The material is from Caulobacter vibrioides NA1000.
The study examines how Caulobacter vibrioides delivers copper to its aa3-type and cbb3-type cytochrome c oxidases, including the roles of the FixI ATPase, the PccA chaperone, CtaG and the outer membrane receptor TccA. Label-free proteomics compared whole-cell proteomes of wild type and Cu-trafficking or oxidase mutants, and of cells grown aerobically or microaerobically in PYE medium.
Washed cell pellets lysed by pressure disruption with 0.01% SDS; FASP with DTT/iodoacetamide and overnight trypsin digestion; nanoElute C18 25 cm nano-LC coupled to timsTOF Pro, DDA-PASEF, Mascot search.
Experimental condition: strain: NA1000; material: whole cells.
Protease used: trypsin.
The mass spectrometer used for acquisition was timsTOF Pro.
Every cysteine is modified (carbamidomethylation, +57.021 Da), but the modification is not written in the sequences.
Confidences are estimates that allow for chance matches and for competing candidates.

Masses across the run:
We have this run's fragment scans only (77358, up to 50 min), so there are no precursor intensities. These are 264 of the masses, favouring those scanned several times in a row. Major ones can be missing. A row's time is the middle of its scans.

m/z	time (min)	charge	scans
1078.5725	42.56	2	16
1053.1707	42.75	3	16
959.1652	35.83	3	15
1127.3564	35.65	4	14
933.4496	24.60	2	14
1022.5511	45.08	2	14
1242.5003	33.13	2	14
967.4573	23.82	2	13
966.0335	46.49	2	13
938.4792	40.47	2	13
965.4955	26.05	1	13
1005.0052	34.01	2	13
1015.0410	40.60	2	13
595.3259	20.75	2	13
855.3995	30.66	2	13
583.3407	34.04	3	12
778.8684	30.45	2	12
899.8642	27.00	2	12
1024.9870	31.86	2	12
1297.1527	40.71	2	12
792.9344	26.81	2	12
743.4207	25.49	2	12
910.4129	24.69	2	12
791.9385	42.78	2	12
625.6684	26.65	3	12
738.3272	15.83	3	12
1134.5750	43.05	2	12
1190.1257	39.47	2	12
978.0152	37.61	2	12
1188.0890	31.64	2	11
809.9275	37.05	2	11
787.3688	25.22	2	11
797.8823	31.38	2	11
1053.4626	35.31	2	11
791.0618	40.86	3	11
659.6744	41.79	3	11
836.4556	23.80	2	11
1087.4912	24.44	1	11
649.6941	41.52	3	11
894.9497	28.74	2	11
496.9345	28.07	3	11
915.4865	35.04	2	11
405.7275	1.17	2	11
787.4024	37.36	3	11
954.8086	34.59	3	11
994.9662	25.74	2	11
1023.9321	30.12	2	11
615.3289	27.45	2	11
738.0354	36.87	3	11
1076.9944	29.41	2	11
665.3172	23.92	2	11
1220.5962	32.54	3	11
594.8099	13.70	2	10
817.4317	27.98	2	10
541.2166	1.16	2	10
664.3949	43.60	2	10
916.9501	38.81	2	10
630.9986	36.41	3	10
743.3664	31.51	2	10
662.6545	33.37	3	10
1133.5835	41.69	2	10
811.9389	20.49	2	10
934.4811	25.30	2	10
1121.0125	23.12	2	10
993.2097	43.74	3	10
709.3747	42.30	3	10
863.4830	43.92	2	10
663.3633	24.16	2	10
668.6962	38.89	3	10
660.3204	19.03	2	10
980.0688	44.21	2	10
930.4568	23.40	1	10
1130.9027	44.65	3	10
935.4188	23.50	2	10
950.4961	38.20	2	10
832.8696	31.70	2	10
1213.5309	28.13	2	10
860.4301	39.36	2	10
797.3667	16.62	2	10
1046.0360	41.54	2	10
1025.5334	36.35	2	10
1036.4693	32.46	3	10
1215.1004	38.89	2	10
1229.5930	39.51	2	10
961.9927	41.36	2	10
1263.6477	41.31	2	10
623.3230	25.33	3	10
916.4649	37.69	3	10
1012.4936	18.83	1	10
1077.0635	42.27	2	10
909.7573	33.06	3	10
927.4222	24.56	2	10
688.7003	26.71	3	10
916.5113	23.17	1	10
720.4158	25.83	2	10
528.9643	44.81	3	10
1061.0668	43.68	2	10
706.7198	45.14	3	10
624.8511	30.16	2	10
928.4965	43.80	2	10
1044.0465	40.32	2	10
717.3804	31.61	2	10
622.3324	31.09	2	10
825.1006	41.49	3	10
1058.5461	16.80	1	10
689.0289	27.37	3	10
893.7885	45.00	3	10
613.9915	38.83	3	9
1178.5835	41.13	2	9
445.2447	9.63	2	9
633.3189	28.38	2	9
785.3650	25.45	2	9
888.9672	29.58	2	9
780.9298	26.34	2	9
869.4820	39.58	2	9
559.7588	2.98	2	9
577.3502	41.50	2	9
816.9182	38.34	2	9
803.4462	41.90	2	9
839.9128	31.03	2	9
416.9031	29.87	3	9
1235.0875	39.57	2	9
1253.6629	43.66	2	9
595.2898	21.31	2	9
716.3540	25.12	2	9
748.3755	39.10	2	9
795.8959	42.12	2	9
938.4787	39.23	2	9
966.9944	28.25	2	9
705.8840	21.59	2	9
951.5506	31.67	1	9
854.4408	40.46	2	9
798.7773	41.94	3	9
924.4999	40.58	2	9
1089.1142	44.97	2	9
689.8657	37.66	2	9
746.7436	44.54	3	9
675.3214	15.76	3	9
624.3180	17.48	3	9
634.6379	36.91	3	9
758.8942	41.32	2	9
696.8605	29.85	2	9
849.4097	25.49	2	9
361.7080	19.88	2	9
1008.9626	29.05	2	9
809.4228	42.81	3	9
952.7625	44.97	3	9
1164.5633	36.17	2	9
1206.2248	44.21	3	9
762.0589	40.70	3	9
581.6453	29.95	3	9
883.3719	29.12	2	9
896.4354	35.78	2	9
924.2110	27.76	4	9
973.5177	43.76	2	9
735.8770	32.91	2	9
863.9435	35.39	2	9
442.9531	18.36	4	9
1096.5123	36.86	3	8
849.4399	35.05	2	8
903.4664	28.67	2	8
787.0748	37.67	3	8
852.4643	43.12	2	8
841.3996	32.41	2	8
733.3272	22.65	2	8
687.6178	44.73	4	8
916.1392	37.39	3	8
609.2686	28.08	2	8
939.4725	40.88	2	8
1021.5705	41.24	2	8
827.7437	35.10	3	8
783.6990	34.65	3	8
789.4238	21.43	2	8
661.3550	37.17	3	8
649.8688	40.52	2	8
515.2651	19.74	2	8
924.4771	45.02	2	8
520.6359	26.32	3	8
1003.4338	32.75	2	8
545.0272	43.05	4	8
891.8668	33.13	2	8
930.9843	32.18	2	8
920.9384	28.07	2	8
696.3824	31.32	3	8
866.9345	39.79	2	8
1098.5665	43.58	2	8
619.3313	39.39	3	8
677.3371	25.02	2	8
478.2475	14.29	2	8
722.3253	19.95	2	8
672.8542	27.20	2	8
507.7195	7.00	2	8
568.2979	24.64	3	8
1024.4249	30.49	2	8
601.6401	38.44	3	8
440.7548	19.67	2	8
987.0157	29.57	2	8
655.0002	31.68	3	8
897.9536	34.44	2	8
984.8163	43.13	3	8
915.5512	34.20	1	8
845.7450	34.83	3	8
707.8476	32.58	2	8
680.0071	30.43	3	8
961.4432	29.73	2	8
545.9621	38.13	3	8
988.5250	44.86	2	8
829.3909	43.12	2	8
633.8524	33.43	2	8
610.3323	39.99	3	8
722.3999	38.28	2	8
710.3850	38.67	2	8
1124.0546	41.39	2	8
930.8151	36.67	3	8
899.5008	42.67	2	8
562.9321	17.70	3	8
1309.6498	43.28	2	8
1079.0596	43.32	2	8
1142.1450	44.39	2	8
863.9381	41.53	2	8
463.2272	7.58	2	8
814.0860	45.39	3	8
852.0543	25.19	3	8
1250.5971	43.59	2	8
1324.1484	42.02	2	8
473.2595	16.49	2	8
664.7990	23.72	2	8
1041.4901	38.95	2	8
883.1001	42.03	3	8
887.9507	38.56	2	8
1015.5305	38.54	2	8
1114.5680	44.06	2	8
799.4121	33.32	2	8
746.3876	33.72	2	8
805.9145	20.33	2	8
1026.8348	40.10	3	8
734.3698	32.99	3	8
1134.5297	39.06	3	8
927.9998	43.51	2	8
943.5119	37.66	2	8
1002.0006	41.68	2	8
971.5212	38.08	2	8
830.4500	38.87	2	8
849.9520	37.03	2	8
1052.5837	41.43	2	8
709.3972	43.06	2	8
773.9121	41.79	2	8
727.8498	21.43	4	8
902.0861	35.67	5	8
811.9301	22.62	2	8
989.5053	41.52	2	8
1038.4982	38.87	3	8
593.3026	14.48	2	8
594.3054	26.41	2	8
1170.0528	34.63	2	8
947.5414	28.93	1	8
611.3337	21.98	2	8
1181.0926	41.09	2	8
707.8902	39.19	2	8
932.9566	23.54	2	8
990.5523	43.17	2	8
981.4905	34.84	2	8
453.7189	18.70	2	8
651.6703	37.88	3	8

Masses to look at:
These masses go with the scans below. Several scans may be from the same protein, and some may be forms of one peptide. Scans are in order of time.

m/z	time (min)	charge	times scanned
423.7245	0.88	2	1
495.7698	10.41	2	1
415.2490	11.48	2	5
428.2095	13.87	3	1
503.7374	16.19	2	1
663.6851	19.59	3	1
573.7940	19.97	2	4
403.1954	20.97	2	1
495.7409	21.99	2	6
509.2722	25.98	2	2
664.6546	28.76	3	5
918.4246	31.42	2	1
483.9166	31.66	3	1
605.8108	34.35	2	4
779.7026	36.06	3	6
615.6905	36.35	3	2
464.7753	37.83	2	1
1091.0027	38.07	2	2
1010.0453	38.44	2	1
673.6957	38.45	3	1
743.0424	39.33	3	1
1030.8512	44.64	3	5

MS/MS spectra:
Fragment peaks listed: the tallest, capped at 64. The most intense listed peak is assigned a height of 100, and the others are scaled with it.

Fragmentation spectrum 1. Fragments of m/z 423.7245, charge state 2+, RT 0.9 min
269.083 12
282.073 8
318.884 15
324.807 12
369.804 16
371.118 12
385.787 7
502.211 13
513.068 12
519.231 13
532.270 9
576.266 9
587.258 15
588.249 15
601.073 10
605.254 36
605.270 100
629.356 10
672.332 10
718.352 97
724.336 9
Matches: unidentified

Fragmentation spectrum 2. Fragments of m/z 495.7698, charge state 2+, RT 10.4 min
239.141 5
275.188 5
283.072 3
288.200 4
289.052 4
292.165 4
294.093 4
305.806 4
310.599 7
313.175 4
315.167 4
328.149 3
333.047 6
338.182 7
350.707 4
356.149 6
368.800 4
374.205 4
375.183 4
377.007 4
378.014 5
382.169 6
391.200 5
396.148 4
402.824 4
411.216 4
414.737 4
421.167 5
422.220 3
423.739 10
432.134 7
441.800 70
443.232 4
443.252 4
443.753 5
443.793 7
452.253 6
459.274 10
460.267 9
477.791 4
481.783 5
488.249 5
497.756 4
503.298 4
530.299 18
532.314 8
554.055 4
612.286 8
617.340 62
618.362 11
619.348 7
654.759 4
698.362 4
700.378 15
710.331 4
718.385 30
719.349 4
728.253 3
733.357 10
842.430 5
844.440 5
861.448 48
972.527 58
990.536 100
Matches:
* SGKTSAGNLR, 99%
What each peak is:
239.141 5 unknown
275.188 5 unknown
283.072 3 unknown
288.200 4 y2+
289.052 4 unknown
292.165 4 unknown
294.093 4 unknown
305.806 4 unknown
310.599 7 unknown
313.175 4 unknown
315.167 4 unknown
328.149 3 unknown
333.047 6 unknown
338.182 7 unknown
350.707 4 unknown
356.149 6 unknown
368.800 4 unknown
374.205 4 b4+
375.183 4 unknown
377.007 4 unknown
378.014 5 unknown
382.169 6 unknown
391.200 5 unknown
396.148 4 unknown
402.824 4 unknown
411.216 4 unknown
414.737 4 y8-H2O++
421.167 5 unknown
422.220 3 unknown
423.739 10 y8++
432.134 7 unknown
441.800 70 unknown
443.232 4 b5-H2O+
443.252 4 y9-H2O++
443.753 5 unknown
443.793 7 unknown
452.253 6 y9++
459.274 10 y4+
460.267 9 unknown
477.791 4 unknown
481.783 5 unknown
488.249 5 unknown
497.756 4 unknown
503.298 4 unknown
530.299 18 y5+
532.314 8 unknown
554.055 4 unknown
612.286 8 unknown
617.340 62 y6+
618.362 11 unknown
619.348 7 unknown
654.759 4 unknown
698.362 4 unknown
700.378 15 y7-H2O+
710.331 4 unknown
718.385 30 y7+
719.349 4 unknown
728.253 3 unknown
733.357 10 unknown
842.430 5 unknown
844.440 5 unknown
861.448 48 unknown
972.527 58 unknown
990.536 100 parent+

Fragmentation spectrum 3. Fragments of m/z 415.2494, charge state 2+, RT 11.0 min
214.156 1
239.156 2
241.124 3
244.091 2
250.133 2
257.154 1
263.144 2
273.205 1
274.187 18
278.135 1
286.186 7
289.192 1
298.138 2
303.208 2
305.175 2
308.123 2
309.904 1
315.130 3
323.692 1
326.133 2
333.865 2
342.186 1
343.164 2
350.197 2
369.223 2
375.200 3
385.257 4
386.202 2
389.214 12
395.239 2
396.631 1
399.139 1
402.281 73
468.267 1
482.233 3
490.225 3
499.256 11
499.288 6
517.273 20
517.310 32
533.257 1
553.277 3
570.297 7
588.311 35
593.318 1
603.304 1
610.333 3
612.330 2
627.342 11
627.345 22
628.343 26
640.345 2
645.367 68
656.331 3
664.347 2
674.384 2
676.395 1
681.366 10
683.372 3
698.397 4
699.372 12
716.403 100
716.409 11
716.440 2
Matches:
* IAQDVRK, 99%
What each peak is:
214.156 1 unknown
239.156 2 unknown
241.124 3 unknown
244.091 2 int(QD)
250.133 2 unknown
257.154 1 unknown
263.144 2 unknown
273.205 1 unknown
274.187 18 unknown
278.135 1 unknown
286.186 7 y2-NH3+
289.192 1 unknown
298.138 2 unknown
303.208 2 y2+
305.175 2 unknown
308.123 2 unknown
309.904 1 unknown
315.130 3 int(AQD)
323.692 1 unknown
326.133 2 unknown
333.865 2 unknown
342.186 1 unknown
343.164 2 unknown
350.197 2 y6-NH3++
369.223 2 unknown
375.200 3 unknown
385.257 4 y3-NH3+
386.202 2 unknown
389.214 12 unknown
395.239 2 unknown
396.631 1 unknown
399.139 1 unknown
402.281 73 y3+
468.267 1 unknown
482.233 3 unknown
490.225 3 unknown
499.256 11 unknown
499.288 6 unknown
517.273 20 unknown
517.310 32 y4+
533.257 1 unknown
553.277 3 unknown
570.297 7 unknown
588.311 35 unknown
593.318 1 unknown
603.304 1 unknown
610.333 3 unknown
612.330 2 unknown
627.342 11 unknown
627.345 22 unknown
628.343 26 y5-NH3+
640.345 2 unknown
645.367 68 y5+
656.331 3 unknown
664.347 2 unknown
674.384 2 unknown
676.395 1 unknown
681.366 10 unknown
683.372 3 b6+
698.397 4 y6-H2O+
699.372 12 y6-NH3+
716.403 100 y6+
716.409 11 unknown
716.440 2 unknown

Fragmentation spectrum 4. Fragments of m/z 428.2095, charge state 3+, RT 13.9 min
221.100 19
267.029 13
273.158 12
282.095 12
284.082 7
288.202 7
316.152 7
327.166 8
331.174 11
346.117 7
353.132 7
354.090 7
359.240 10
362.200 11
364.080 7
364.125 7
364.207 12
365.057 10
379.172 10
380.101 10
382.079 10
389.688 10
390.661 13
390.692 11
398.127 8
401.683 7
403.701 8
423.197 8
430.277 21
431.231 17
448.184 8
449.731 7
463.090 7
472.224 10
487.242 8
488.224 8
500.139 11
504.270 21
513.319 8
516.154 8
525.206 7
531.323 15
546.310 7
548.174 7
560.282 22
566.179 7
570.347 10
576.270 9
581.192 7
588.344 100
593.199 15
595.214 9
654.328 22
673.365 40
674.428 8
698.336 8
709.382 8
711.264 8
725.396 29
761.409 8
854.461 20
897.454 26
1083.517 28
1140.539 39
Matches:
* AAGGEGDHGTALAR, 99%
What each peak is:
221.100 19 unknown
267.029 13 unknown
273.158 12 unknown
282.095 12 unknown
284.082 7 unknown
288.202 7 unknown
316.152 7 unknown
327.166 8 unknown
331.174 11 unknown
346.117 7 unknown
353.132 7 unknown
354.090 7 unknown
359.240 10 y3+
362.200 11 unknown
364.080 7 unknown
364.125 7 unknown
364.207 12 unknown
365.057 10 unknown
379.172 10 unknown
380.101 10 unknown
382.079 10 unknown
389.688 10 unknown
390.661 13 unknown
390.692 11 unknown
398.127 8 unknown
401.683 7 unknown
403.701 8 unknown
423.197 8 unknown
430.277 21 y4+
431.231 17 unknown
448.184 8 unknown
449.731 7 unknown
463.090 7 unknown
472.224 10 unknown
487.242 8 unknown
488.224 8 unknown
500.139 11 unknown
504.270 21 unknown
513.319 8 y5-H2O+
516.154 8 unknown
525.206 7 unknown
531.323 15 y5+
546.310 7 unknown
548.174 7 unknown
560.282 22 unknown
566.179 7 unknown
570.347 10 unknown
576.270 9 unknown
581.192 7 unknown
588.344 100 y6+
593.199 15 unknown
595.214 9 unknown
654.328 22 unknown
673.365 40 unknown
674.428 8 unknown
698.336 8 unknown
709.382 8 unknown
711.264 8 unknown
725.396 29 unknown
761.409 8 unknown
854.461 20 unknown
897.454 26 y9+
1083.517 28 y11+
1140.539 39 y12+

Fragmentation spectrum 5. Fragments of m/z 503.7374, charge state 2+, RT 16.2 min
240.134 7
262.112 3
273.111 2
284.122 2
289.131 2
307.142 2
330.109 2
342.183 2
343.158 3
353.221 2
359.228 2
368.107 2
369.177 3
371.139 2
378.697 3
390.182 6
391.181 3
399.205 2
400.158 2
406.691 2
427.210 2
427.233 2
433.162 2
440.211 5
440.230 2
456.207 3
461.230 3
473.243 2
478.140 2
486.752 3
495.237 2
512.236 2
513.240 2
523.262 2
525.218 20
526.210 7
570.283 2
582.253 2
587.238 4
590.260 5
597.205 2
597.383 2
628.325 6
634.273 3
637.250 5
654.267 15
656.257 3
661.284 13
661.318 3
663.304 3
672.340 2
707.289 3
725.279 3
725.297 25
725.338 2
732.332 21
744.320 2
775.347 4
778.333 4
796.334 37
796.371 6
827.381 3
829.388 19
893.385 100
Matches:
* LPAAEAM[Oxidation]CK, 99%
What each peak is:
240.134 7 int(PAA)
262.112 3 unknown
273.111 2 unknown
284.122 2 unknown
289.131 2 unknown
307.142 2 y2+
330.109 2 unknown
342.183 2 unknown
343.158 3 unknown
353.221 2 b4+
359.228 2 unknown
368.107 2 unknown
369.177 3 int(PAAE)
371.139 2 unknown
378.697 3 unknown
390.182 6 y3-CH4SO+
391.181 3 unknown
399.205 2 unknown
400.158 2 unknown
406.691 2 unknown
427.210 2 unknown
427.233 2 unknown
433.162 2 unknown
440.211 5 int(PAAEA)
440.230 2 unknown
456.207 3 unknown
461.230 3 unknown
473.243 2 unknown
478.140 2 unknown
486.752 3 unknown
495.237 2 unknown
512.236 2 unknown
513.240 2 unknown
523.262 2 unknown
525.218 20 y4+
526.210 7 unknown
570.283 2 unknown
582.253 2 unknown
587.238 4 unknown
590.260 5 y5-CH4SO+
597.205 2 unknown
597.383 2 unknown
628.325 6 unknown
634.273 3 unknown
637.250 5 unknown
654.267 15 y5+
656.257 3 unknown
661.284 13 unknown
661.318 3 unknown
663.304 3 unknown
672.340 2 unknown
707.289 3 y6-H2O+
725.279 3 unknown
725.297 25 y6+
725.338 2 unknown
732.332 21 y7-CH4SO+
744.320 2 unknown
775.347 4 unknown
778.333 4 y7-H2O+
796.334 37 y7+
796.371 6 b8-CH4SO+
827.381 3 unknown
829.388 19 y8-CH4SO+
893.385 100 y8+

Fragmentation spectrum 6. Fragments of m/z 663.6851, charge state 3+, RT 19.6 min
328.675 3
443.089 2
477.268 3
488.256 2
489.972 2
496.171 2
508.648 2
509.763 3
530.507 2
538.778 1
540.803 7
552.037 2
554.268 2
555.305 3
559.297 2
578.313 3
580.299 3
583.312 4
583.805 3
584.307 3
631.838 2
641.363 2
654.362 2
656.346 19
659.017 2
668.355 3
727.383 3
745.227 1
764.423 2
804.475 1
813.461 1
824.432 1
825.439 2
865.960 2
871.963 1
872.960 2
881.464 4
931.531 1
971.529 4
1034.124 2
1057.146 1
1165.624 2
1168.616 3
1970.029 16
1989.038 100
Matches:
* TSAGQLRVTGHGPAPAGGGAAR, 90%
What each peak is:
328.675 3 y8++
443.089 2 unknown
477.268 3 b10-H2O++
488.256 2 y6+
489.972 2 unknown
496.171 2 unknown
508.648 2 unknown
509.763 3 y12++
530.507 2 unknown
538.778 1 unknown
540.803 7 unknown
552.037 2 unknown
554.268 2 unknown
555.305 3 unknown
559.297 2 y7+
578.313 3 unknown
580.299 3 unknown
583.312 4 b12++
583.805 3 unknown
584.307 3 unknown
631.838 2 b13++
641.363 2 unknown
654.362 2 unknown
656.346 19 y8+
659.017 2 unknown
668.355 3 unknown
727.383 3 y9+
745.227 1 unknown
764.423 2 y17-NH3++
804.475 1 unknown
813.461 1 b8+
824.432 1 y10+
825.439 2 unknown
865.960 2 unknown
871.963 1 unknown
872.960 2 unknown
881.464 4 y11+
931.531 1 unknown
971.529 4 b10+
1034.124 2 unknown
1057.146 1 unknown
1165.624 2 b12+
1168.616 3 unknown
1970.029 16 unknown
1989.038 100 parent+

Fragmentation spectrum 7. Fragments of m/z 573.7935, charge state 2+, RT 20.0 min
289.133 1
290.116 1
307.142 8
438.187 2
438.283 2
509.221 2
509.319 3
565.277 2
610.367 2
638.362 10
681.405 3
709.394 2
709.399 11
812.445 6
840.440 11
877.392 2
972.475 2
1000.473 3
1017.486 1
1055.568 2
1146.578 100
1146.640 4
Matches:
* RLPAAEAMCK, 99%
What each peak is:
289.133 1 y2-H2O+
290.116 1 y2-NH3+
307.142 8 y2+
438.187 2 y3+
438.283 2 b4+
509.221 2 y4+
509.319 3 b5+
565.277 2 parent-NH3++
610.367 2 a6+
638.362 10 b6+
681.405 3 a7+
709.394 2 unknown
709.399 11 b7+
812.445 6 a8+
840.440 11 b8+
877.392 2 y8+
972.475 2 a9+
1000.473 3 b9+
1017.486 1 unknown
1055.568 2 unknown
1146.578 100 parent+
1146.640 4 unknown

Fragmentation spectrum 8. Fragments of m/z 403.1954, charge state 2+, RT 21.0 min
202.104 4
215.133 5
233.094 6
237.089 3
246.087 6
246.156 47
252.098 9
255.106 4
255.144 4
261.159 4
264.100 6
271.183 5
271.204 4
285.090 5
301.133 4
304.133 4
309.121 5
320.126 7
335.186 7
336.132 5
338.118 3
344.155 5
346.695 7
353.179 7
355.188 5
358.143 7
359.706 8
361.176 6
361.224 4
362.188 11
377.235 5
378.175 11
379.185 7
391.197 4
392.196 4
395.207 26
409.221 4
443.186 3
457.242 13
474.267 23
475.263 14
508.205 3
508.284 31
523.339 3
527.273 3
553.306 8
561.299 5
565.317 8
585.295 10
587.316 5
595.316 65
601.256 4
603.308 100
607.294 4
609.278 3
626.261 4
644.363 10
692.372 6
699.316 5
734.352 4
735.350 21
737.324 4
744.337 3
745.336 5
Matches:
* AMELDAR, 95%
What each peak is:
202.104 4 unknown
215.133 5 unknown
233.094 6 unknown
237.089 3 unknown
246.087 6 unknown
246.156 47 y2+
252.098 9 unknown
255.106 4 unknown
255.144 4 unknown
261.159 4 unknown
264.100 6 unknown
271.183 5 unknown
271.204 4 unknown
285.090 5 unknown
301.133 4 unknown
304.133 4 a3+
309.121 5 unknown
320.126 7 unknown
335.186 7 unknown
336.132 5 unknown
338.118 3 unknown
344.155 5 y3-NH3+
346.695 7 unknown
353.179 7 unknown
355.188 5 unknown
358.143 7 unknown
359.706 8 unknown
361.176 6 unknown
361.224 4 unknown
362.188 11 unknown
377.235 5 unknown
378.175 11 unknown
379.185 7 unknown
391.197 4 unknown
392.196 4 unknown
395.207 26 unknown
409.221 4 unknown
443.186 3 unknown
457.242 13 y4-NH3+
474.267 23 y4+
475.263 14 unknown
508.205 3 unknown
508.284 31 unknown
523.339 3 unknown
527.273 3 unknown
553.306 8 unknown
561.299 5 unknown
565.317 8 unknown
585.295 10 y5-H2O+
587.316 5 unknown
595.316 65 unknown
601.256 4 unknown
603.308 100 y5+
607.294 4 unknown
609.278 3 unknown
626.261 4 unknown
644.363 10 unknown
692.372 6 unknown
699.316 5 unknown
734.352 4 y6+
735.350 21 unknown
737.324 4 unknown
744.337 3 unknown
745.336 5 unknown

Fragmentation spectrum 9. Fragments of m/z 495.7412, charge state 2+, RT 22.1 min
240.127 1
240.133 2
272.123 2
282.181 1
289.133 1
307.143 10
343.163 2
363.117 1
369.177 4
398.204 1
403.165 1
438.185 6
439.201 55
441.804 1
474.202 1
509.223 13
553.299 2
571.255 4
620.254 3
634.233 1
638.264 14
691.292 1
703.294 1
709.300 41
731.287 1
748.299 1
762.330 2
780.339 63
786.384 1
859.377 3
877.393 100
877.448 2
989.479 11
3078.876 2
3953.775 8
Against scan 5, this peptide measures about 15.99 Da lighter. Recurring here: scan 5's y2+. Moved by the same mass: scan 5's y4+ to 509.223, y5+ to 638.264, y6+ to 709.300, y7+ to 780.339, y8+ to 877.393.
Matches:
* LPAAEAMCK, 99%
What each peak is:
240.127 1 unknown
240.133 2 int(PAA)
272.123 2 int(AAE)
282.181 1 b3+
289.133 1 y2-H2O+
307.143 10 y2+
343.163 2 int(AAEA)
363.117 1 int(AMC)
369.177 4 int(PAAE)
398.204 1 unknown
403.165 1 int(AEAM)
438.185 6 y3+
439.201 55 y8++
441.804 1 unknown
474.202 1 unknown
509.223 13 y4+
553.299 2 b6+
571.255 4 int(PAAEAM)
620.254 3 y5-H2O+
634.233 1 unknown
638.264 14 y5+
691.292 1 y6-H2O+
703.294 1 unknown
709.300 41 y6+
731.287 1 unknown
748.299 1 unknown
762.330 2 y7-H2O+
780.339 63 y7+
786.384 1 unknown
859.377 3 y8-H2O+
877.393 100 y8+
877.448 2 unknown
989.479 11 unknown
3078.876 2 unknown
3953.775 8 unknown

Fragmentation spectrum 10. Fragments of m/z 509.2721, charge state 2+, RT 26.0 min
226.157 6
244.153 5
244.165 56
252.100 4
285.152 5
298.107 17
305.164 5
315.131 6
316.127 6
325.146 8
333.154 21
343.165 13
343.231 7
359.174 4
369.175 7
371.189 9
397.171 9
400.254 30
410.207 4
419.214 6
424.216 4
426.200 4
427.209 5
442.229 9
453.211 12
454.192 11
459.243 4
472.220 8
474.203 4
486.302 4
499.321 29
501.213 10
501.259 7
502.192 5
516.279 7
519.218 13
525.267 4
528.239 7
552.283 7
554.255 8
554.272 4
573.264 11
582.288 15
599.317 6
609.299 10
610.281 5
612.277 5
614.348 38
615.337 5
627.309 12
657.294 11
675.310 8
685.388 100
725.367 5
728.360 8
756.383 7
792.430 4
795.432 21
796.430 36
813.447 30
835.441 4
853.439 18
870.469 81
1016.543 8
Matches:
* FGQADVGVPK, 99%
What each peak is:
226.157 6 y2-H2O+
244.153 5 unknown
244.165 56 y2+
252.100 4 unknown
285.152 5 unknown
298.107 17 unknown
305.164 5 a3+
315.131 6 int(QAD)
316.127 6 b3-NH3+
325.146 8 unknown
333.154 21 b3+
343.165 13 unknown
343.231 7 y3+
359.174 4 unknown
369.175 7 unknown
371.189 9 int(DVGV)
397.171 9 unknown
400.254 30 y4+
410.207 4 unknown
419.214 6 unknown
424.216 4 unknown
426.200 4 unknown
427.209 5 unknown
442.229 9 unknown
453.211 12 unknown
454.192 11 unknown
459.243 4 unknown
472.220 8 unknown
474.203 4 unknown
486.302 4 unknown
499.321 29 y5+
501.213 10 b5-H2O+
501.259 7 unknown
502.192 5 b5-NH3+
516.279 7 unknown
519.218 13 b5+
525.267 4 unknown
528.239 7 unknown
552.283 7 unknown
554.255 8 unknown
554.272 4 unknown
573.264 11 unknown
582.288 15 unknown
599.317 6 unknown
609.299 10 unknown
610.281 5 unknown
612.277 5 unknown
614.348 38 y6+
615.337 5 unknown
627.309 12 unknown
657.294 11 b7-H2O+
675.310 8 b7+
685.388 100 y7+
725.367 5 unknown
728.360 8 unknown
756.383 7 unknown
792.430 4 unknown
795.432 21 y8-H2O+
796.430 36 y8-NH3+
813.447 30 y8+
835.441 4 unknown
853.439 18 y9-NH3+
870.469 81 y9+
1016.543 8 unknown

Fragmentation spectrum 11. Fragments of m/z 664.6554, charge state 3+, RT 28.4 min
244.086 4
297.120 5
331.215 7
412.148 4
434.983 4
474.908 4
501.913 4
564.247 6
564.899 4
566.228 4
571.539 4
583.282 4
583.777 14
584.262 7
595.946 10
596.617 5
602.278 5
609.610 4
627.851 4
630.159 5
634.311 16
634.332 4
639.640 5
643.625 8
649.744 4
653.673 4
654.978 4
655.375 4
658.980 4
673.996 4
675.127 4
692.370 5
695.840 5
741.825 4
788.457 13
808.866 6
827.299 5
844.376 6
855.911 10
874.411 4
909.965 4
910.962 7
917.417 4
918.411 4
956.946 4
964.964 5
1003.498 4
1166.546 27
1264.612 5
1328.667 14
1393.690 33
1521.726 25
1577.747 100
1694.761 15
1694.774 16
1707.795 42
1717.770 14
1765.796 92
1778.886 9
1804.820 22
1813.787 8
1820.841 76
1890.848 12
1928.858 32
Matches:
* GLNEGQQVGYELEQ[Deamidated]DRR, 30%
What each peak is:
244.086 4 unknown
297.120 5 unknown
331.215 7 unknown
412.148 4 unknown
434.983 4 unknown
474.908 4 unknown
501.913 4 unknown
564.247 6 unknown
564.899 4 unknown
566.228 4 unknown
571.539 4 unknown
583.282 4 unknown
583.777 14 y9++
584.262 7 unknown
595.946 10 unknown
596.617 5 unknown
602.278 5 unknown
609.610 4 unknown
627.851 4 unknown
630.159 5 unknown
634.311 16 unknown
634.332 4 unknown
639.640 5 unknown
643.625 8 unknown
649.744 4 unknown
653.673 4 unknown
654.978 4 unknown
655.375 4 unknown
658.980 4 parent-NH3+++
673.996 4 unknown
675.127 4 unknown
692.370 5 unknown
695.840 5 unknown
741.825 4 unknown
788.457 13 unknown
808.866 6 unknown
827.299 5 unknown
844.376 6 unknown
855.911 10 unknown
874.411 4 unknown
909.965 4 unknown
910.962 7 unknown
917.417 4 unknown
918.411 4 unknown
956.946 4 unknown
964.964 5 unknown
1003.498 4 unknown
1166.546 27 y9+
1264.612 5 unknown
1328.667 14 unknown
1393.690 33 y11+
1521.726 25 y12+
1577.747 100 unknown
1694.761 15 unknown
1694.774 16 unknown
1707.795 42 y14+
1717.770 14 unknown
1765.796 92 unknown
1778.886 9 unknown
1804.820 22 y15-NH3+
1813.787 8 unknown
1820.841 76 unknown
1890.848 12 unknown
1928.858 32 unknown

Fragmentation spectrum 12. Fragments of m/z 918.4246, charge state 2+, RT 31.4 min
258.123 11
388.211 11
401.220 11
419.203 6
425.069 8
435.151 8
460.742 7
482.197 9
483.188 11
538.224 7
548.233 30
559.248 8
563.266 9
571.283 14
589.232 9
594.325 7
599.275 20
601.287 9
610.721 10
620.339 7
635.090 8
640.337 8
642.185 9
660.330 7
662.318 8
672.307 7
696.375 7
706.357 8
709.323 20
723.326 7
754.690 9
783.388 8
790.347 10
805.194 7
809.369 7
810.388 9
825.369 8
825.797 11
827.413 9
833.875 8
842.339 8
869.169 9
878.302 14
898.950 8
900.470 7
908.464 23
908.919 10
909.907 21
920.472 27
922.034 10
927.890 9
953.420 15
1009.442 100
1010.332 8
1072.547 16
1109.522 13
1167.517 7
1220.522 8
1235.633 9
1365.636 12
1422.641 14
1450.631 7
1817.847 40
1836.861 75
Matches:
* GLNEGQQVGYELEQ[Deamidated]DR, 55%
What each peak is:
258.123 11 unknown
388.211 11 unknown
401.220 11 unknown
419.203 6 unknown
425.069 8 unknown
435.151 8 unknown
460.742 7 unknown
482.197 9 unknown
483.188 11 unknown
538.224 7 unknown
548.233 30 y4+
559.248 8 unknown
563.266 9 unknown
571.283 14 a6+
589.232 9 unknown
594.325 7 unknown
599.275 20 b6+
601.287 9 unknown
610.721 10 unknown
620.339 7 unknown
635.090 8 unknown
640.337 8 unknown
642.185 9 unknown
660.330 7 unknown
662.318 8 unknown
672.307 7 unknown
696.375 7 unknown
706.357 8 unknown
709.323 20 b7-H2O+
723.326 7 unknown
754.690 9 unknown
783.388 8 unknown
790.347 10 y6+
805.194 7 unknown
809.369 7 b8-NH3+
810.388 9 unknown
825.369 8 unknown
825.797 11 unknown
827.413 9 unknown
833.875 8 unknown
842.339 8 unknown
869.169 9 unknown
878.302 14 unknown
898.950 8 unknown
900.470 7 unknown
908.464 23 unknown
908.919 10 unknown
909.907 21 parent-NH3++
920.472 27 unknown
922.034 10 unknown
927.890 9 unknown
953.420 15 y7+
1009.442 100 unknown
1010.332 8 unknown
1072.547 16 unknown
1109.522 13 y9+
1167.517 7 unknown
1220.522 8 y10-NH3+
1235.633 9 unknown
1365.636 12 y11+
1422.641 14 y12+
1450.631 7 unknown
1817.847 40 unknown
1836.861 75 unknown

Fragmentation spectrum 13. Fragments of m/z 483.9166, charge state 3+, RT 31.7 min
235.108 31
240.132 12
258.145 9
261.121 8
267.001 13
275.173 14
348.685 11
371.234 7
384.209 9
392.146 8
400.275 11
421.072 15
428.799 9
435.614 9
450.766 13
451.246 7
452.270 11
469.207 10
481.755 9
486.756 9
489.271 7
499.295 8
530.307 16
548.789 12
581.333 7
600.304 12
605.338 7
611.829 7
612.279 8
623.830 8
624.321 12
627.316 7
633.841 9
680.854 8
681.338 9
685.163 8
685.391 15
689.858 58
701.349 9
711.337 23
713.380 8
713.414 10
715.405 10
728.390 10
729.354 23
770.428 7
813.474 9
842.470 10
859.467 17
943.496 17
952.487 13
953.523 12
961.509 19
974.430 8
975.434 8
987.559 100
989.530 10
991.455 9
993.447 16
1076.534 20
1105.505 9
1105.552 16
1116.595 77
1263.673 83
Matches:
* ADFESLRDQLQK, 99%
What each peak is:
235.108 31 unknown
240.132 12 unknown
258.145 9 y2-NH3+
261.121 8 unknown
267.001 13 unknown
275.173 14 y2+
348.685 11 unknown
371.234 7 y3-NH3+
384.209 9 unknown
392.146 8 int(DFE)
400.275 11 unknown
421.072 15 unknown
428.799 9 unknown
435.614 9 unknown
450.766 13 y7++
451.246 7 unknown
452.270 11 unknown
469.207 10 unknown
481.755 9 unknown
486.756 9 unknown
489.271 7 unknown
499.295 8 y4-NH3+
530.307 16 unknown
548.789 12 unknown
581.333 7 unknown
600.304 12 unknown
605.338 7 unknown
611.829 7 unknown
612.279 8 unknown
623.830 8 y10-NH3++
624.321 12 unknown
627.316 7 unknown
633.841 9 unknown
680.854 8 y11-H2O++
681.338 9 y11-NH3++
685.163 8 unknown
685.391 15 unknown
689.858 58 y11++
701.349 9 unknown
711.337 23 unknown
713.380 8 unknown
713.414 10 unknown
715.405 10 unknown
728.390 10 unknown
729.354 23 unknown
770.428 7 y6-NH3+
813.474 9 unknown
842.470 10 unknown
859.467 17 unknown
943.496 17 unknown
952.487 13 unknown
953.523 12 unknown
961.509 19 unknown
974.430 8 unknown
975.434 8 unknown
987.559 100 y8+
989.530 10 unknown
991.455 9 unknown
993.447 16 unknown
1076.534 20 unknown
1105.505 9 unknown
1105.552 16 unknown
1116.595 77 y9+
1263.673 83 y10+

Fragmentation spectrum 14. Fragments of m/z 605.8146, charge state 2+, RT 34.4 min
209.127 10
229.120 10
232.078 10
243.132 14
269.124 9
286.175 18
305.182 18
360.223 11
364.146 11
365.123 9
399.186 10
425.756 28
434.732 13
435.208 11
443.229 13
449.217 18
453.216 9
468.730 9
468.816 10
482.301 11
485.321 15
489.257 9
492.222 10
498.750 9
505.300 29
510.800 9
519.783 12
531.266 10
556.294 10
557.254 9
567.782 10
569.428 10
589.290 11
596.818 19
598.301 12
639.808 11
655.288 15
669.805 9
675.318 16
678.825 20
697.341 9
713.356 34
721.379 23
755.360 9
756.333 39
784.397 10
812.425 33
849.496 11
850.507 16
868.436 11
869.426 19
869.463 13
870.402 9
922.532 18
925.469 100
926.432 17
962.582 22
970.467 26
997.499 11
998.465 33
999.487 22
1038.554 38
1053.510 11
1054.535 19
Matches:
* TAIGFDTLSASK, 80%
What each peak is:
209.127 10 unknown
229.120 10 unknown
232.078 10 unknown
243.132 14 unknown
269.124 9 unknown
286.175 18 b3+
305.182 18 y3+
360.223 11 unknown
364.146 11 unknown
365.123 9 unknown
399.186 10 unknown
425.756 28 unknown
434.732 13 y8++
435.208 11 unknown
443.229 13 unknown
449.217 18 unknown
453.216 9 unknown
468.730 9 unknown
468.816 10 unknown
482.301 11 unknown
485.321 15 unknown
489.257 9 unknown
492.222 10 unknown
498.750 9 unknown
505.300 29 y5+
510.800 9 unknown
519.783 12 y10++
531.266 10 unknown
556.294 10 unknown
557.254 9 unknown
567.782 10 unknown
569.428 10 unknown
589.290 11 unknown
596.818 19 parent-H2O++
598.301 12 unknown
639.808 11 unknown
655.288 15 unknown
669.805 9 unknown
675.318 16 unknown
678.825 20 unknown
697.341 9 unknown
713.356 34 unknown
721.379 23 y7+
755.360 9 unknown
756.333 39 unknown
784.397 10 unknown
812.425 33 unknown
849.496 11 unknown
850.507 16 unknown
868.436 11 y8+
869.426 19 unknown
869.463 13 unknown
870.402 9 unknown
922.532 18 unknown
925.469 100 y9+
926.432 17 unknown
962.582 22 unknown
970.467 26 unknown
997.499 11 unknown
998.465 33 unknown
999.487 22 unknown
1038.554 38 y10+
1053.510 11 unknown
1054.535 19 unknown

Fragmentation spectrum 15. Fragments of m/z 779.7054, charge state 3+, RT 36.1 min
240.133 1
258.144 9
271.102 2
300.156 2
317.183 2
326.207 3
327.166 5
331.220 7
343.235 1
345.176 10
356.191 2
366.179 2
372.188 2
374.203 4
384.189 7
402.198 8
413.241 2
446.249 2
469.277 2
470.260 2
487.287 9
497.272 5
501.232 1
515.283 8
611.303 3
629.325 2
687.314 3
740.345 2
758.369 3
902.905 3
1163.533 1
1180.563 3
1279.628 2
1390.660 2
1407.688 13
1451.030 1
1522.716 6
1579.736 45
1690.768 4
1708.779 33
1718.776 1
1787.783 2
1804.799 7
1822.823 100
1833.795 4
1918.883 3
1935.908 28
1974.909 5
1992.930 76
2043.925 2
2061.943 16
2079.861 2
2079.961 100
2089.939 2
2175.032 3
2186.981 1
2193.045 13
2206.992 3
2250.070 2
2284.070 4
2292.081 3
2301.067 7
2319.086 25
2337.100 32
Matches:
* SGLSGLNEGDQVAYELEEDRR, 99%
What each peak is:
240.133 1 b3-H2O+
258.144 9 b3+
271.102 2 unknown
300.156 2 unknown
317.183 2 a4+
326.207 3 unknown
327.166 5 b4-H2O+
331.220 7 y2+
343.235 1 unknown
345.176 10 b4+
356.191 2 unknown
366.179 2 unknown
372.188 2 int(SGLN)
374.203 4 a5+
384.189 7 b5-H2O+
402.198 8 b5+
413.241 2 unknown
446.249 2 y3+
469.277 2 unknown
470.260 2 unknown
487.287 9 a6+
497.272 5 b6-H2O+
501.232 1 unknown
515.283 8 b6+
611.303 3 unknown
629.325 2 b7+
687.314 3 unknown
740.345 2 unknown
758.369 3 b8+
902.905 3 y15-H2O++
1163.533 1 y9-NH3+
1180.563 3 y9+
1279.628 2 y10+
1390.660 2 y11-NH3+
1407.688 13 y11+
1451.030 1 unknown
1522.716 6 y12+
1579.736 45 y13+
1690.768 4 y14-H2O+
1708.779 33 y14+
1718.776 1 unknown
1787.783 2 unknown
1804.799 7 y15-H2O+
1822.823 100 y15+
1833.795 4 unknown
1918.883 3 y16-NH3+
1935.908 28 y16+
1974.909 5 y17-H2O+
1992.930 76 y17+
2043.925 2 unknown
2061.943 16 y18-H2O+
2079.861 2 unknown
2079.961 100 y18+
2089.939 2 unknown
2175.032 3 y19-H2O+
2186.981 1 unknown
2193.045 13 y19+
2206.992 3 unknown
2250.070 2 y20+
2284.070 4 unknown
2292.081 3 unknown
2301.067 7 unknown
2319.086 25 unknown
2337.100 32 parent+

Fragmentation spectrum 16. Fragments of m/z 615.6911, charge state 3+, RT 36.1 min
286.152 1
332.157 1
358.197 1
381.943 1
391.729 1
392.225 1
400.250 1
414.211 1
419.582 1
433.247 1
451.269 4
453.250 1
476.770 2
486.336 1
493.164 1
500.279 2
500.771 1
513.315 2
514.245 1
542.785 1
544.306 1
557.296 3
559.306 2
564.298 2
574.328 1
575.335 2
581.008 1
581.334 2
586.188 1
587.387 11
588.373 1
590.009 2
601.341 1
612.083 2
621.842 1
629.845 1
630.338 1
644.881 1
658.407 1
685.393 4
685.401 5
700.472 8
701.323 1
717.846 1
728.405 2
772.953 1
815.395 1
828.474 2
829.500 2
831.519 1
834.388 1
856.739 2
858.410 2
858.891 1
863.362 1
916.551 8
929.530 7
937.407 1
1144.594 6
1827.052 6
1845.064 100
Matches:
* ATRVEKPFSEITIVVR, 99%
What each peak is:
286.152 1 unknown
332.157 1 unknown
358.197 1 unknown
381.943 1 unknown
391.729 1 b7++
392.225 1 unknown
400.250 1 unknown
414.211 1 unknown
419.582 1 unknown
433.247 1 unknown
451.269 4 unknown
453.250 1 unknown
476.770 2 unknown
486.336 1 y4+
493.164 1 unknown
500.279 2 unknown
500.771 1 unknown
513.315 2 int(RVEK)
514.245 1 unknown
542.785 1 unknown
544.306 1 unknown
557.296 3 b5+
559.306 2 unknown
564.298 2 b10-H2O++
574.328 1 unknown
575.335 2 unknown
581.008 1 unknown
581.334 2 unknown
586.188 1 unknown
587.387 11 y5+
588.373 1 unknown
590.009 2 unknown
601.341 1 unknown
612.083 2 unknown
621.842 1 unknown
629.845 1 b11++
630.338 1 unknown
644.881 1 y11++
658.407 1 unknown
685.393 4 unknown
685.401 5 b6+
700.472 8 y6+
701.323 1 unknown
717.846 1 unknown
728.405 2 b13-NH3++
772.953 1 unknown
815.395 1 unknown
828.474 2 y14-NH3++
829.500 2 y7+
831.519 1 unknown
834.388 1 unknown
856.739 2 unknown
858.410 2 unknown
858.891 1 unknown
863.362 1 unknown
916.551 8 y8+
929.530 7 b8+
937.407 1 unknown
1144.594 6 unknown
1827.052 6 unknown
1845.064 100 parent+

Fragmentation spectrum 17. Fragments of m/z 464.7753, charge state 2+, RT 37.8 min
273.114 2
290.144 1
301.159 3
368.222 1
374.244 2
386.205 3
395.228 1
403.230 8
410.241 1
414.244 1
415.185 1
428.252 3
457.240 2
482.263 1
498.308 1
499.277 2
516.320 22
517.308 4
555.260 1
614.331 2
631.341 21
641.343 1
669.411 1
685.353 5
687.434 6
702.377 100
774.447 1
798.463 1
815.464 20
Matches:
* LIADLLDR, 99%
What each peak is:
273.114 2 unknown
290.144 1 y2+
301.159 3 unknown
368.222 1 unknown
374.244 2 unknown
386.205 3 y3-NH3+
395.228 1 b4-H2O+
403.230 8 y3+
410.241 1 unknown
414.244 1 unknown
415.185 1 unknown
428.252 3 unknown
457.240 2 unknown
482.263 1 unknown
498.308 1 y4-H2O+
499.277 2 unknown
516.320 22 y4+
517.308 4 unknown
555.260 1 unknown
614.331 2 unknown
631.341 21 y5+
641.343 1 unknown
669.411 1 unknown
685.353 5 y6-NH3+
687.434 6 unknown
702.377 100 y6+
774.447 1 unknown
798.463 1 unknown
815.464 20 y7+

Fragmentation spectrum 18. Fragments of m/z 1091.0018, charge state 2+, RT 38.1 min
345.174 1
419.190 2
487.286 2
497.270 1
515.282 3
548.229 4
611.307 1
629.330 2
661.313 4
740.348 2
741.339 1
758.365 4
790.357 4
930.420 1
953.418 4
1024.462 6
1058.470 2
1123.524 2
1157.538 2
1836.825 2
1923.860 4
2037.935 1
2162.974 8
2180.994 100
Relative to scan 15, this peptide measures about 156.11 Da lighter. Shared peaks include scan 15's b4+, b6+, b7+ and b8+. Shifted by that mass: scan 15's y9+ to 1024.462 (y8+ here), y10+ to 1123.524 (y9+ here), y17+ to 1836.825 (y16+ here), y18+ to 1923.860 (y17+ here).
Matches:
* SGLSGLNEGDQVAYELEEDR, 99%
What each peak is:
345.174 1 b4+
419.190 2 y3+
487.286 2 a6+
497.270 1 b6-H2O+
515.282 3 b6+
548.229 4 y4+
611.307 1 b7-H2O+
629.330 2 b7+
661.313 4 y5+
740.348 2 b8-H2O+
741.339 1 b8-NH3+
758.365 4 b8+
790.357 4 y6+
930.420 1 b10+
953.418 4 y7+
1024.462 6 y8+
1058.470 2 b11+
1123.524 2 y9+
1157.538 2 b12+
1836.825 2 y16+
1923.860 4 y17+
2037.935 1 unknown
2162.974 8 unknown
2180.994 100 parent+

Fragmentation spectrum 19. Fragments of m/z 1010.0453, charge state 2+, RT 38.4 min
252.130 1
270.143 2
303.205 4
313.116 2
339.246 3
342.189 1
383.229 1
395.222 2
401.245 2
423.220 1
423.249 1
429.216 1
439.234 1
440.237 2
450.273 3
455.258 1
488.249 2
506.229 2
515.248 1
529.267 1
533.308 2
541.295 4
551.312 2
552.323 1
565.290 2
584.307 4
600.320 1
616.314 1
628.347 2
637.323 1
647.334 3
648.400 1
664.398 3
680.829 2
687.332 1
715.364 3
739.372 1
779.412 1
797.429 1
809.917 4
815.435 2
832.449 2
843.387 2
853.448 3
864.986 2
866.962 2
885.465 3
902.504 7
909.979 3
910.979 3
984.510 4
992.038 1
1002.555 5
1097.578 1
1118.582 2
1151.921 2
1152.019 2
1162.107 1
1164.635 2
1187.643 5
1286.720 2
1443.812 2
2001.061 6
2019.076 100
Matches:
* LSSLGTSSVGLDTHLTFVGK, 99%
What each peak is:
252.130 1 unknown
270.143 2 b3-H2O+
303.205 4 y3+
313.116 2 unknown
339.246 3 unknown
342.189 1 unknown
383.229 1 b4-H2O+
395.222 2 unknown
401.245 2 b4+
423.220 1 unknown
423.249 1 unknown
429.216 1 unknown
439.234 1 unknown
440.237 2 unknown
450.273 3 y4+
455.258 1 unknown
488.249 2 unknown
506.229 2 unknown
515.248 1 unknown
529.267 1 unknown
533.308 2 y5-H2O+
541.295 4 b6-H2O+
551.312 2 y5+
552.323 1 unknown
565.290 2 unknown
584.307 4 unknown
600.320 1 unknown
616.314 1 unknown
628.347 2 unknown
637.323 1 unknown
647.334 3 unknown
648.400 1 unknown
664.398 3 y6+
680.829 2 unknown
687.332 1 unknown
715.364 3 b8-H2O+
739.372 1 unknown
779.412 1 unknown
797.429 1 unknown
809.917 4 y16++
815.435 2 unknown
832.449 2 b9+
843.387 2 unknown
853.448 3 unknown
864.986 2 unknown
866.962 2 unknown
885.465 3 y8-NH3+
902.504 7 y8+
909.979 3 y18++
910.979 3 unknown
984.510 4 unknown
992.038 1 unknown
1002.555 5 b11+
1097.578 1 unknown
1118.582 2 unknown
1151.921 2 unknown
1152.019 2 unknown
1162.107 1 unknown
1164.635 2 unknown
1187.643 5 y11+
1286.720 2 y12+
1443.812 2 unknown
2001.061 6 unknown
2019.076 100 parent+

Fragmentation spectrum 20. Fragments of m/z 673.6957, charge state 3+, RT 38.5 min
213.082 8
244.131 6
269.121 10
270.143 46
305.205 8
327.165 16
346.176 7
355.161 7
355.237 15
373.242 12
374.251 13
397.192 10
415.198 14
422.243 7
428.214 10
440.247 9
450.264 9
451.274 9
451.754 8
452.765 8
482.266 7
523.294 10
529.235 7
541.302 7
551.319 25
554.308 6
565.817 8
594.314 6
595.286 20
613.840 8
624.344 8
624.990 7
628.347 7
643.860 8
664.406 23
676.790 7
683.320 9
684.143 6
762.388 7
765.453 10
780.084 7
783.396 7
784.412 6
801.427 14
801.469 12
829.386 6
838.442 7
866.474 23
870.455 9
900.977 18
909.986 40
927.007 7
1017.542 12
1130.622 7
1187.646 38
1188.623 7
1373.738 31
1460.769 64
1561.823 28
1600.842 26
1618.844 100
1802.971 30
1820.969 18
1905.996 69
The same neutral mass as scan 19, in a different charge state and at about the same time. The peaks in common include that scan's y4+, y5+, y6+, y11+ and y18++.
Matches:
* LSSLGTSSVGLDTHLTFVGK, 99%
What each peak is:
213.082 8 unknown
244.131 6 int(SVG)
269.121 10 unknown
270.143 46 b3-H2O+
305.205 8 unknown
327.165 16 unknown
346.176 7 unknown
355.161 7 unknown
355.237 15 unknown
373.242 12 unknown
374.251 13 unknown
397.192 10 unknown
415.198 14 unknown
422.243 7 unknown
428.214 10 unknown
440.247 9 b5-H2O+
450.264 9 y4+
451.274 9 unknown
451.754 8 y8++
452.765 8 unknown
482.266 7 unknown
523.294 10 unknown
529.235 7 unknown
541.302 7 b6-H2O+
551.319 25 y5+
554.308 6 unknown
565.817 8 y10++
594.314 6 y11++
595.286 20 unknown
613.840 8 unknown
624.344 8 unknown
624.990 7 unknown
628.347 7 unknown
643.860 8 y12++
664.406 23 y6+
676.790 7 unknown
683.320 9 unknown
684.143 6 unknown
762.388 7 unknown
765.453 10 unknown
780.084 7 unknown
783.396 7 unknown
784.412 6 unknown
801.427 14 y16-NH3++
801.469 12 y7+
829.386 6 unknown
838.442 7 unknown
866.474 23 y17++
870.455 9 unknown
900.977 18 y18-H2O++
909.986 40 y18++
927.007 7 unknown
1017.542 12 y9+
1130.622 7 y10+
1187.646 38 y11+
1188.623 7 unknown
1373.738 31 y13+
1460.769 64 y14+
1561.823 28 y15+
1600.842 26 y16-H2O+
1618.844 100 y16+
1802.971 30 unknown
1820.969 18 unknown
1905.996 69 y19+

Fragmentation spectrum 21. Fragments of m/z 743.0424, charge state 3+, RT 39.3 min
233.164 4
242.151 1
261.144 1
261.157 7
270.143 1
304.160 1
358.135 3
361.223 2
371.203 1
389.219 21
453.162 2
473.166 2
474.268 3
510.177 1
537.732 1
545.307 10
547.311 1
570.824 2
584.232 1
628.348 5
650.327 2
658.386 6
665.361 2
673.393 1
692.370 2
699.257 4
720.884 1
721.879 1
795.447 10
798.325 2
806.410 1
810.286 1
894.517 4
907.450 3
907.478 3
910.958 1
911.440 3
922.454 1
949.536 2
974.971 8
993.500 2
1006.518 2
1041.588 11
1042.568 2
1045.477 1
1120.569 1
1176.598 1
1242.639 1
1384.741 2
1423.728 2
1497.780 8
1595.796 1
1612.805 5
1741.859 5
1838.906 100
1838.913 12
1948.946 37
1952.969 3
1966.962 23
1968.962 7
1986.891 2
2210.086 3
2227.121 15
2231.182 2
Matches:
* FIQPEDGGQDVFVHIAAVER, 99%
What each peak is:
233.164 4 a2+
242.151 1 int(IQ)
261.144 1 unknown
261.157 7 b2+
270.143 1 unknown
304.160 1 y2+
358.135 3 int(DGGQ)
361.223 2 a3+
371.203 1 b3-H2O+
389.219 21 b3+
453.162 2 unknown
473.166 2 unknown
474.268 3 y4+
510.177 1 unknown
537.732 1 unknown
545.307 10 y5+
547.311 1 unknown
570.824 2 y10++
584.232 1 int(PEDGGQ)
628.348 5 y11++
650.327 2 unknown
658.386 6 y6+
665.361 2 unknown
673.393 1 unknown
692.370 2 y12++
699.257 4 unknown
720.884 1 y13++
721.879 1 unknown
795.447 10 y7+
798.325 2 unknown
806.410 1 unknown
810.286 1 unknown
894.517 4 y8+
907.450 3 unknown
907.478 3 unknown
910.958 1 y17-H2O++
911.440 3 y17-NH3++
922.454 1 unknown
949.536 2 unknown
974.971 8 y18-H2O++
993.500 2 unknown
1006.518 2 unknown
1041.588 11 y9+
1042.568 2 unknown
1045.477 1 unknown
1120.569 1 unknown
1176.598 1 unknown
1242.639 1 unknown
1384.741 2 unknown
1423.728 2 y13-NH3+
1497.780 8 y14+
1595.796 1 y15-NH3+
1612.805 5 y15+
1741.859 5 y16+
1838.906 100 y17+
1838.913 12 unknown
1948.946 37 y18-H2O+
1952.969 3 unknown
1966.962 23 y18+
1968.962 7 unknown
1986.891 2 unknown
2210.086 3 unknown
2227.121 15 parent+
2231.182 2 unknown

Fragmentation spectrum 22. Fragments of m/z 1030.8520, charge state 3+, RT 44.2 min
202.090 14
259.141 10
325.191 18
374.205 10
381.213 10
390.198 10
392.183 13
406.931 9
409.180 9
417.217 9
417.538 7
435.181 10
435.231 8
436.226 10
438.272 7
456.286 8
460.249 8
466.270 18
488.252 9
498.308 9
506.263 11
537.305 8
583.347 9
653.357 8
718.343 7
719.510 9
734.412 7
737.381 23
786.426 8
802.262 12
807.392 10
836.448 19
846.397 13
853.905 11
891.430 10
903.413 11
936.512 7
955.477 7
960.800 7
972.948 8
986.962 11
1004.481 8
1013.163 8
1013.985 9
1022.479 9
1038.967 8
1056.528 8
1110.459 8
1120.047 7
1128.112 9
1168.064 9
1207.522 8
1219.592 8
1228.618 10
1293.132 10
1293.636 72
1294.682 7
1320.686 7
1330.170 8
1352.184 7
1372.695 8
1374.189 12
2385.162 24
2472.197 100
Matches:
* ALYSAISNAENNHNLDIDSLVVAEAYVGK, 90%
What each peak is:
202.090 14 unknown
259.141 10 unknown
325.191 18 unknown
374.205 10 unknown
381.213 10 unknown
390.198 10 unknown
392.183 13 unknown
406.931 9 unknown
409.180 9 unknown
417.217 9 b4-H2O+
417.538 7 unknown
435.181 10 unknown
435.231 8 b4+
436.226 10 unknown
438.272 7 unknown
456.286 8 unknown
460.249 8 unknown
466.270 18 y4+
488.252 9 b5-H2O+
498.308 9 unknown
506.263 11 b5+
537.305 8 y5+
583.347 9 unknown
653.357 8 unknown
718.343 7 unknown
719.510 9 unknown
734.412 7 unknown
737.381 23 y7+
786.426 8 unknown
802.262 12 unknown
807.392 10 unknown
836.448 19 y8+
846.397 13 unknown
853.905 11 unknown
891.430 10 unknown
903.413 11 unknown
936.512 7 unknown
955.477 7 unknown
960.800 7 unknown
972.948 8 unknown
986.962 11 unknown
1004.481 8 unknown
1013.163 8 unknown
1013.985 9 unknown
1022.479 9 unknown
1038.967 8 unknown
1056.528 8 unknown
1110.459 8 unknown
1120.047 7 unknown
1128.112 9 unknown
1168.064 9 unknown
1207.522 8 unknown
1219.592 8 unknown
1228.618 10 unknown
1293.132 10 y24++
1293.636 72 unknown
1294.682 7 unknown
1320.686 7 unknown
1330.170 8 unknown
1352.184 7 unknown
1372.695 8 unknown
1374.189 12 unknown
2385.162 24 y22+
2472.197 100 y23+

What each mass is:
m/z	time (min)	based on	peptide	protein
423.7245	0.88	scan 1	no label	-
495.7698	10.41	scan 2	SGKTSAGNLR	cspC
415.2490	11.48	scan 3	IAQDVRK	rplV
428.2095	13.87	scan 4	AAGGEGDHGTALAR	Conserved membrane spanning protein (A0A0H3CE02)
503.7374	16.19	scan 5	LPAAEAM[Oxidation]CK	rplV
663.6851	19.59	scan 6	TSAGQLRVTGHGPAPAGGGAAR	cspC
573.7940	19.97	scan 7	RLPAAEAMCK	rplV
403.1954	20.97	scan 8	AMELDAR	CC_0261
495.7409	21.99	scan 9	LPAAEAMCK	rplV
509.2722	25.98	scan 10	FGQADVGVPK	Membrane lipoprotein (A0A0H3CAD4)
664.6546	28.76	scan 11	GLNEGQQVGYELEQ[Deamidated]DRR (only a guess)	cspC, if the peptide is right
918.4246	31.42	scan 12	GLNEGQQVGYELEQ[Deamidated]DR (uncertain)	cspC, if the peptide is right
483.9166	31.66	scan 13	ADFESLRDQLQK	fljL
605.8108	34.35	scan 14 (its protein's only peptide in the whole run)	TAIGFDTLSASK (uncertain)	DUF1640 domain-containing protein (A0A0H3CA28), if the peptide is right (rests on one peptide)
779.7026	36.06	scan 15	SGLSGLNEGDQVAYELEEDRR	cspC
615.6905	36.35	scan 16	ATRVEKPFSEITIVVR	rplV
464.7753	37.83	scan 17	LIADLLDR	NagC-family transcriptional regulator (A0A0H3C8D7)
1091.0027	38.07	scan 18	SGLSGLNEGDQVAYELEEDR	cspC
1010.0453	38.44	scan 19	LSSLGTSSVGLDTHLTFVGK	fljL
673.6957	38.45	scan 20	LSSLGTSSVGLDTHLTFVGK	fljL
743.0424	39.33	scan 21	FIQPEDGGQDVFVHIAAVER	cspC
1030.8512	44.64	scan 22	ALYSAISNAENNHNLDIDSLVVAEAYVGK	rplV

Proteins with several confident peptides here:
- Scans 2, 6, 15, 18 and 21: 5 peptides of Cold shock protein (cspC, D9HP82). These scans cover residues 17-57, 61-82 and 165-174 of its 176 residues. Scans 11 and 12 may belong here too.
- Scans 3, 5, 7, 9, 16 and 22: 5 peptides of Large ribosomal subunit protein uL22 (rplV, Q9A8U8). These scans cover residues 9-18, 55-90 and 105-120 of its 126 residues.
- Scans 13, 19 and 20: 2 peptides of Flagellin FljL (fljL, P18914). These scans cover residues 114-125 and 200-219 of its 273 residues.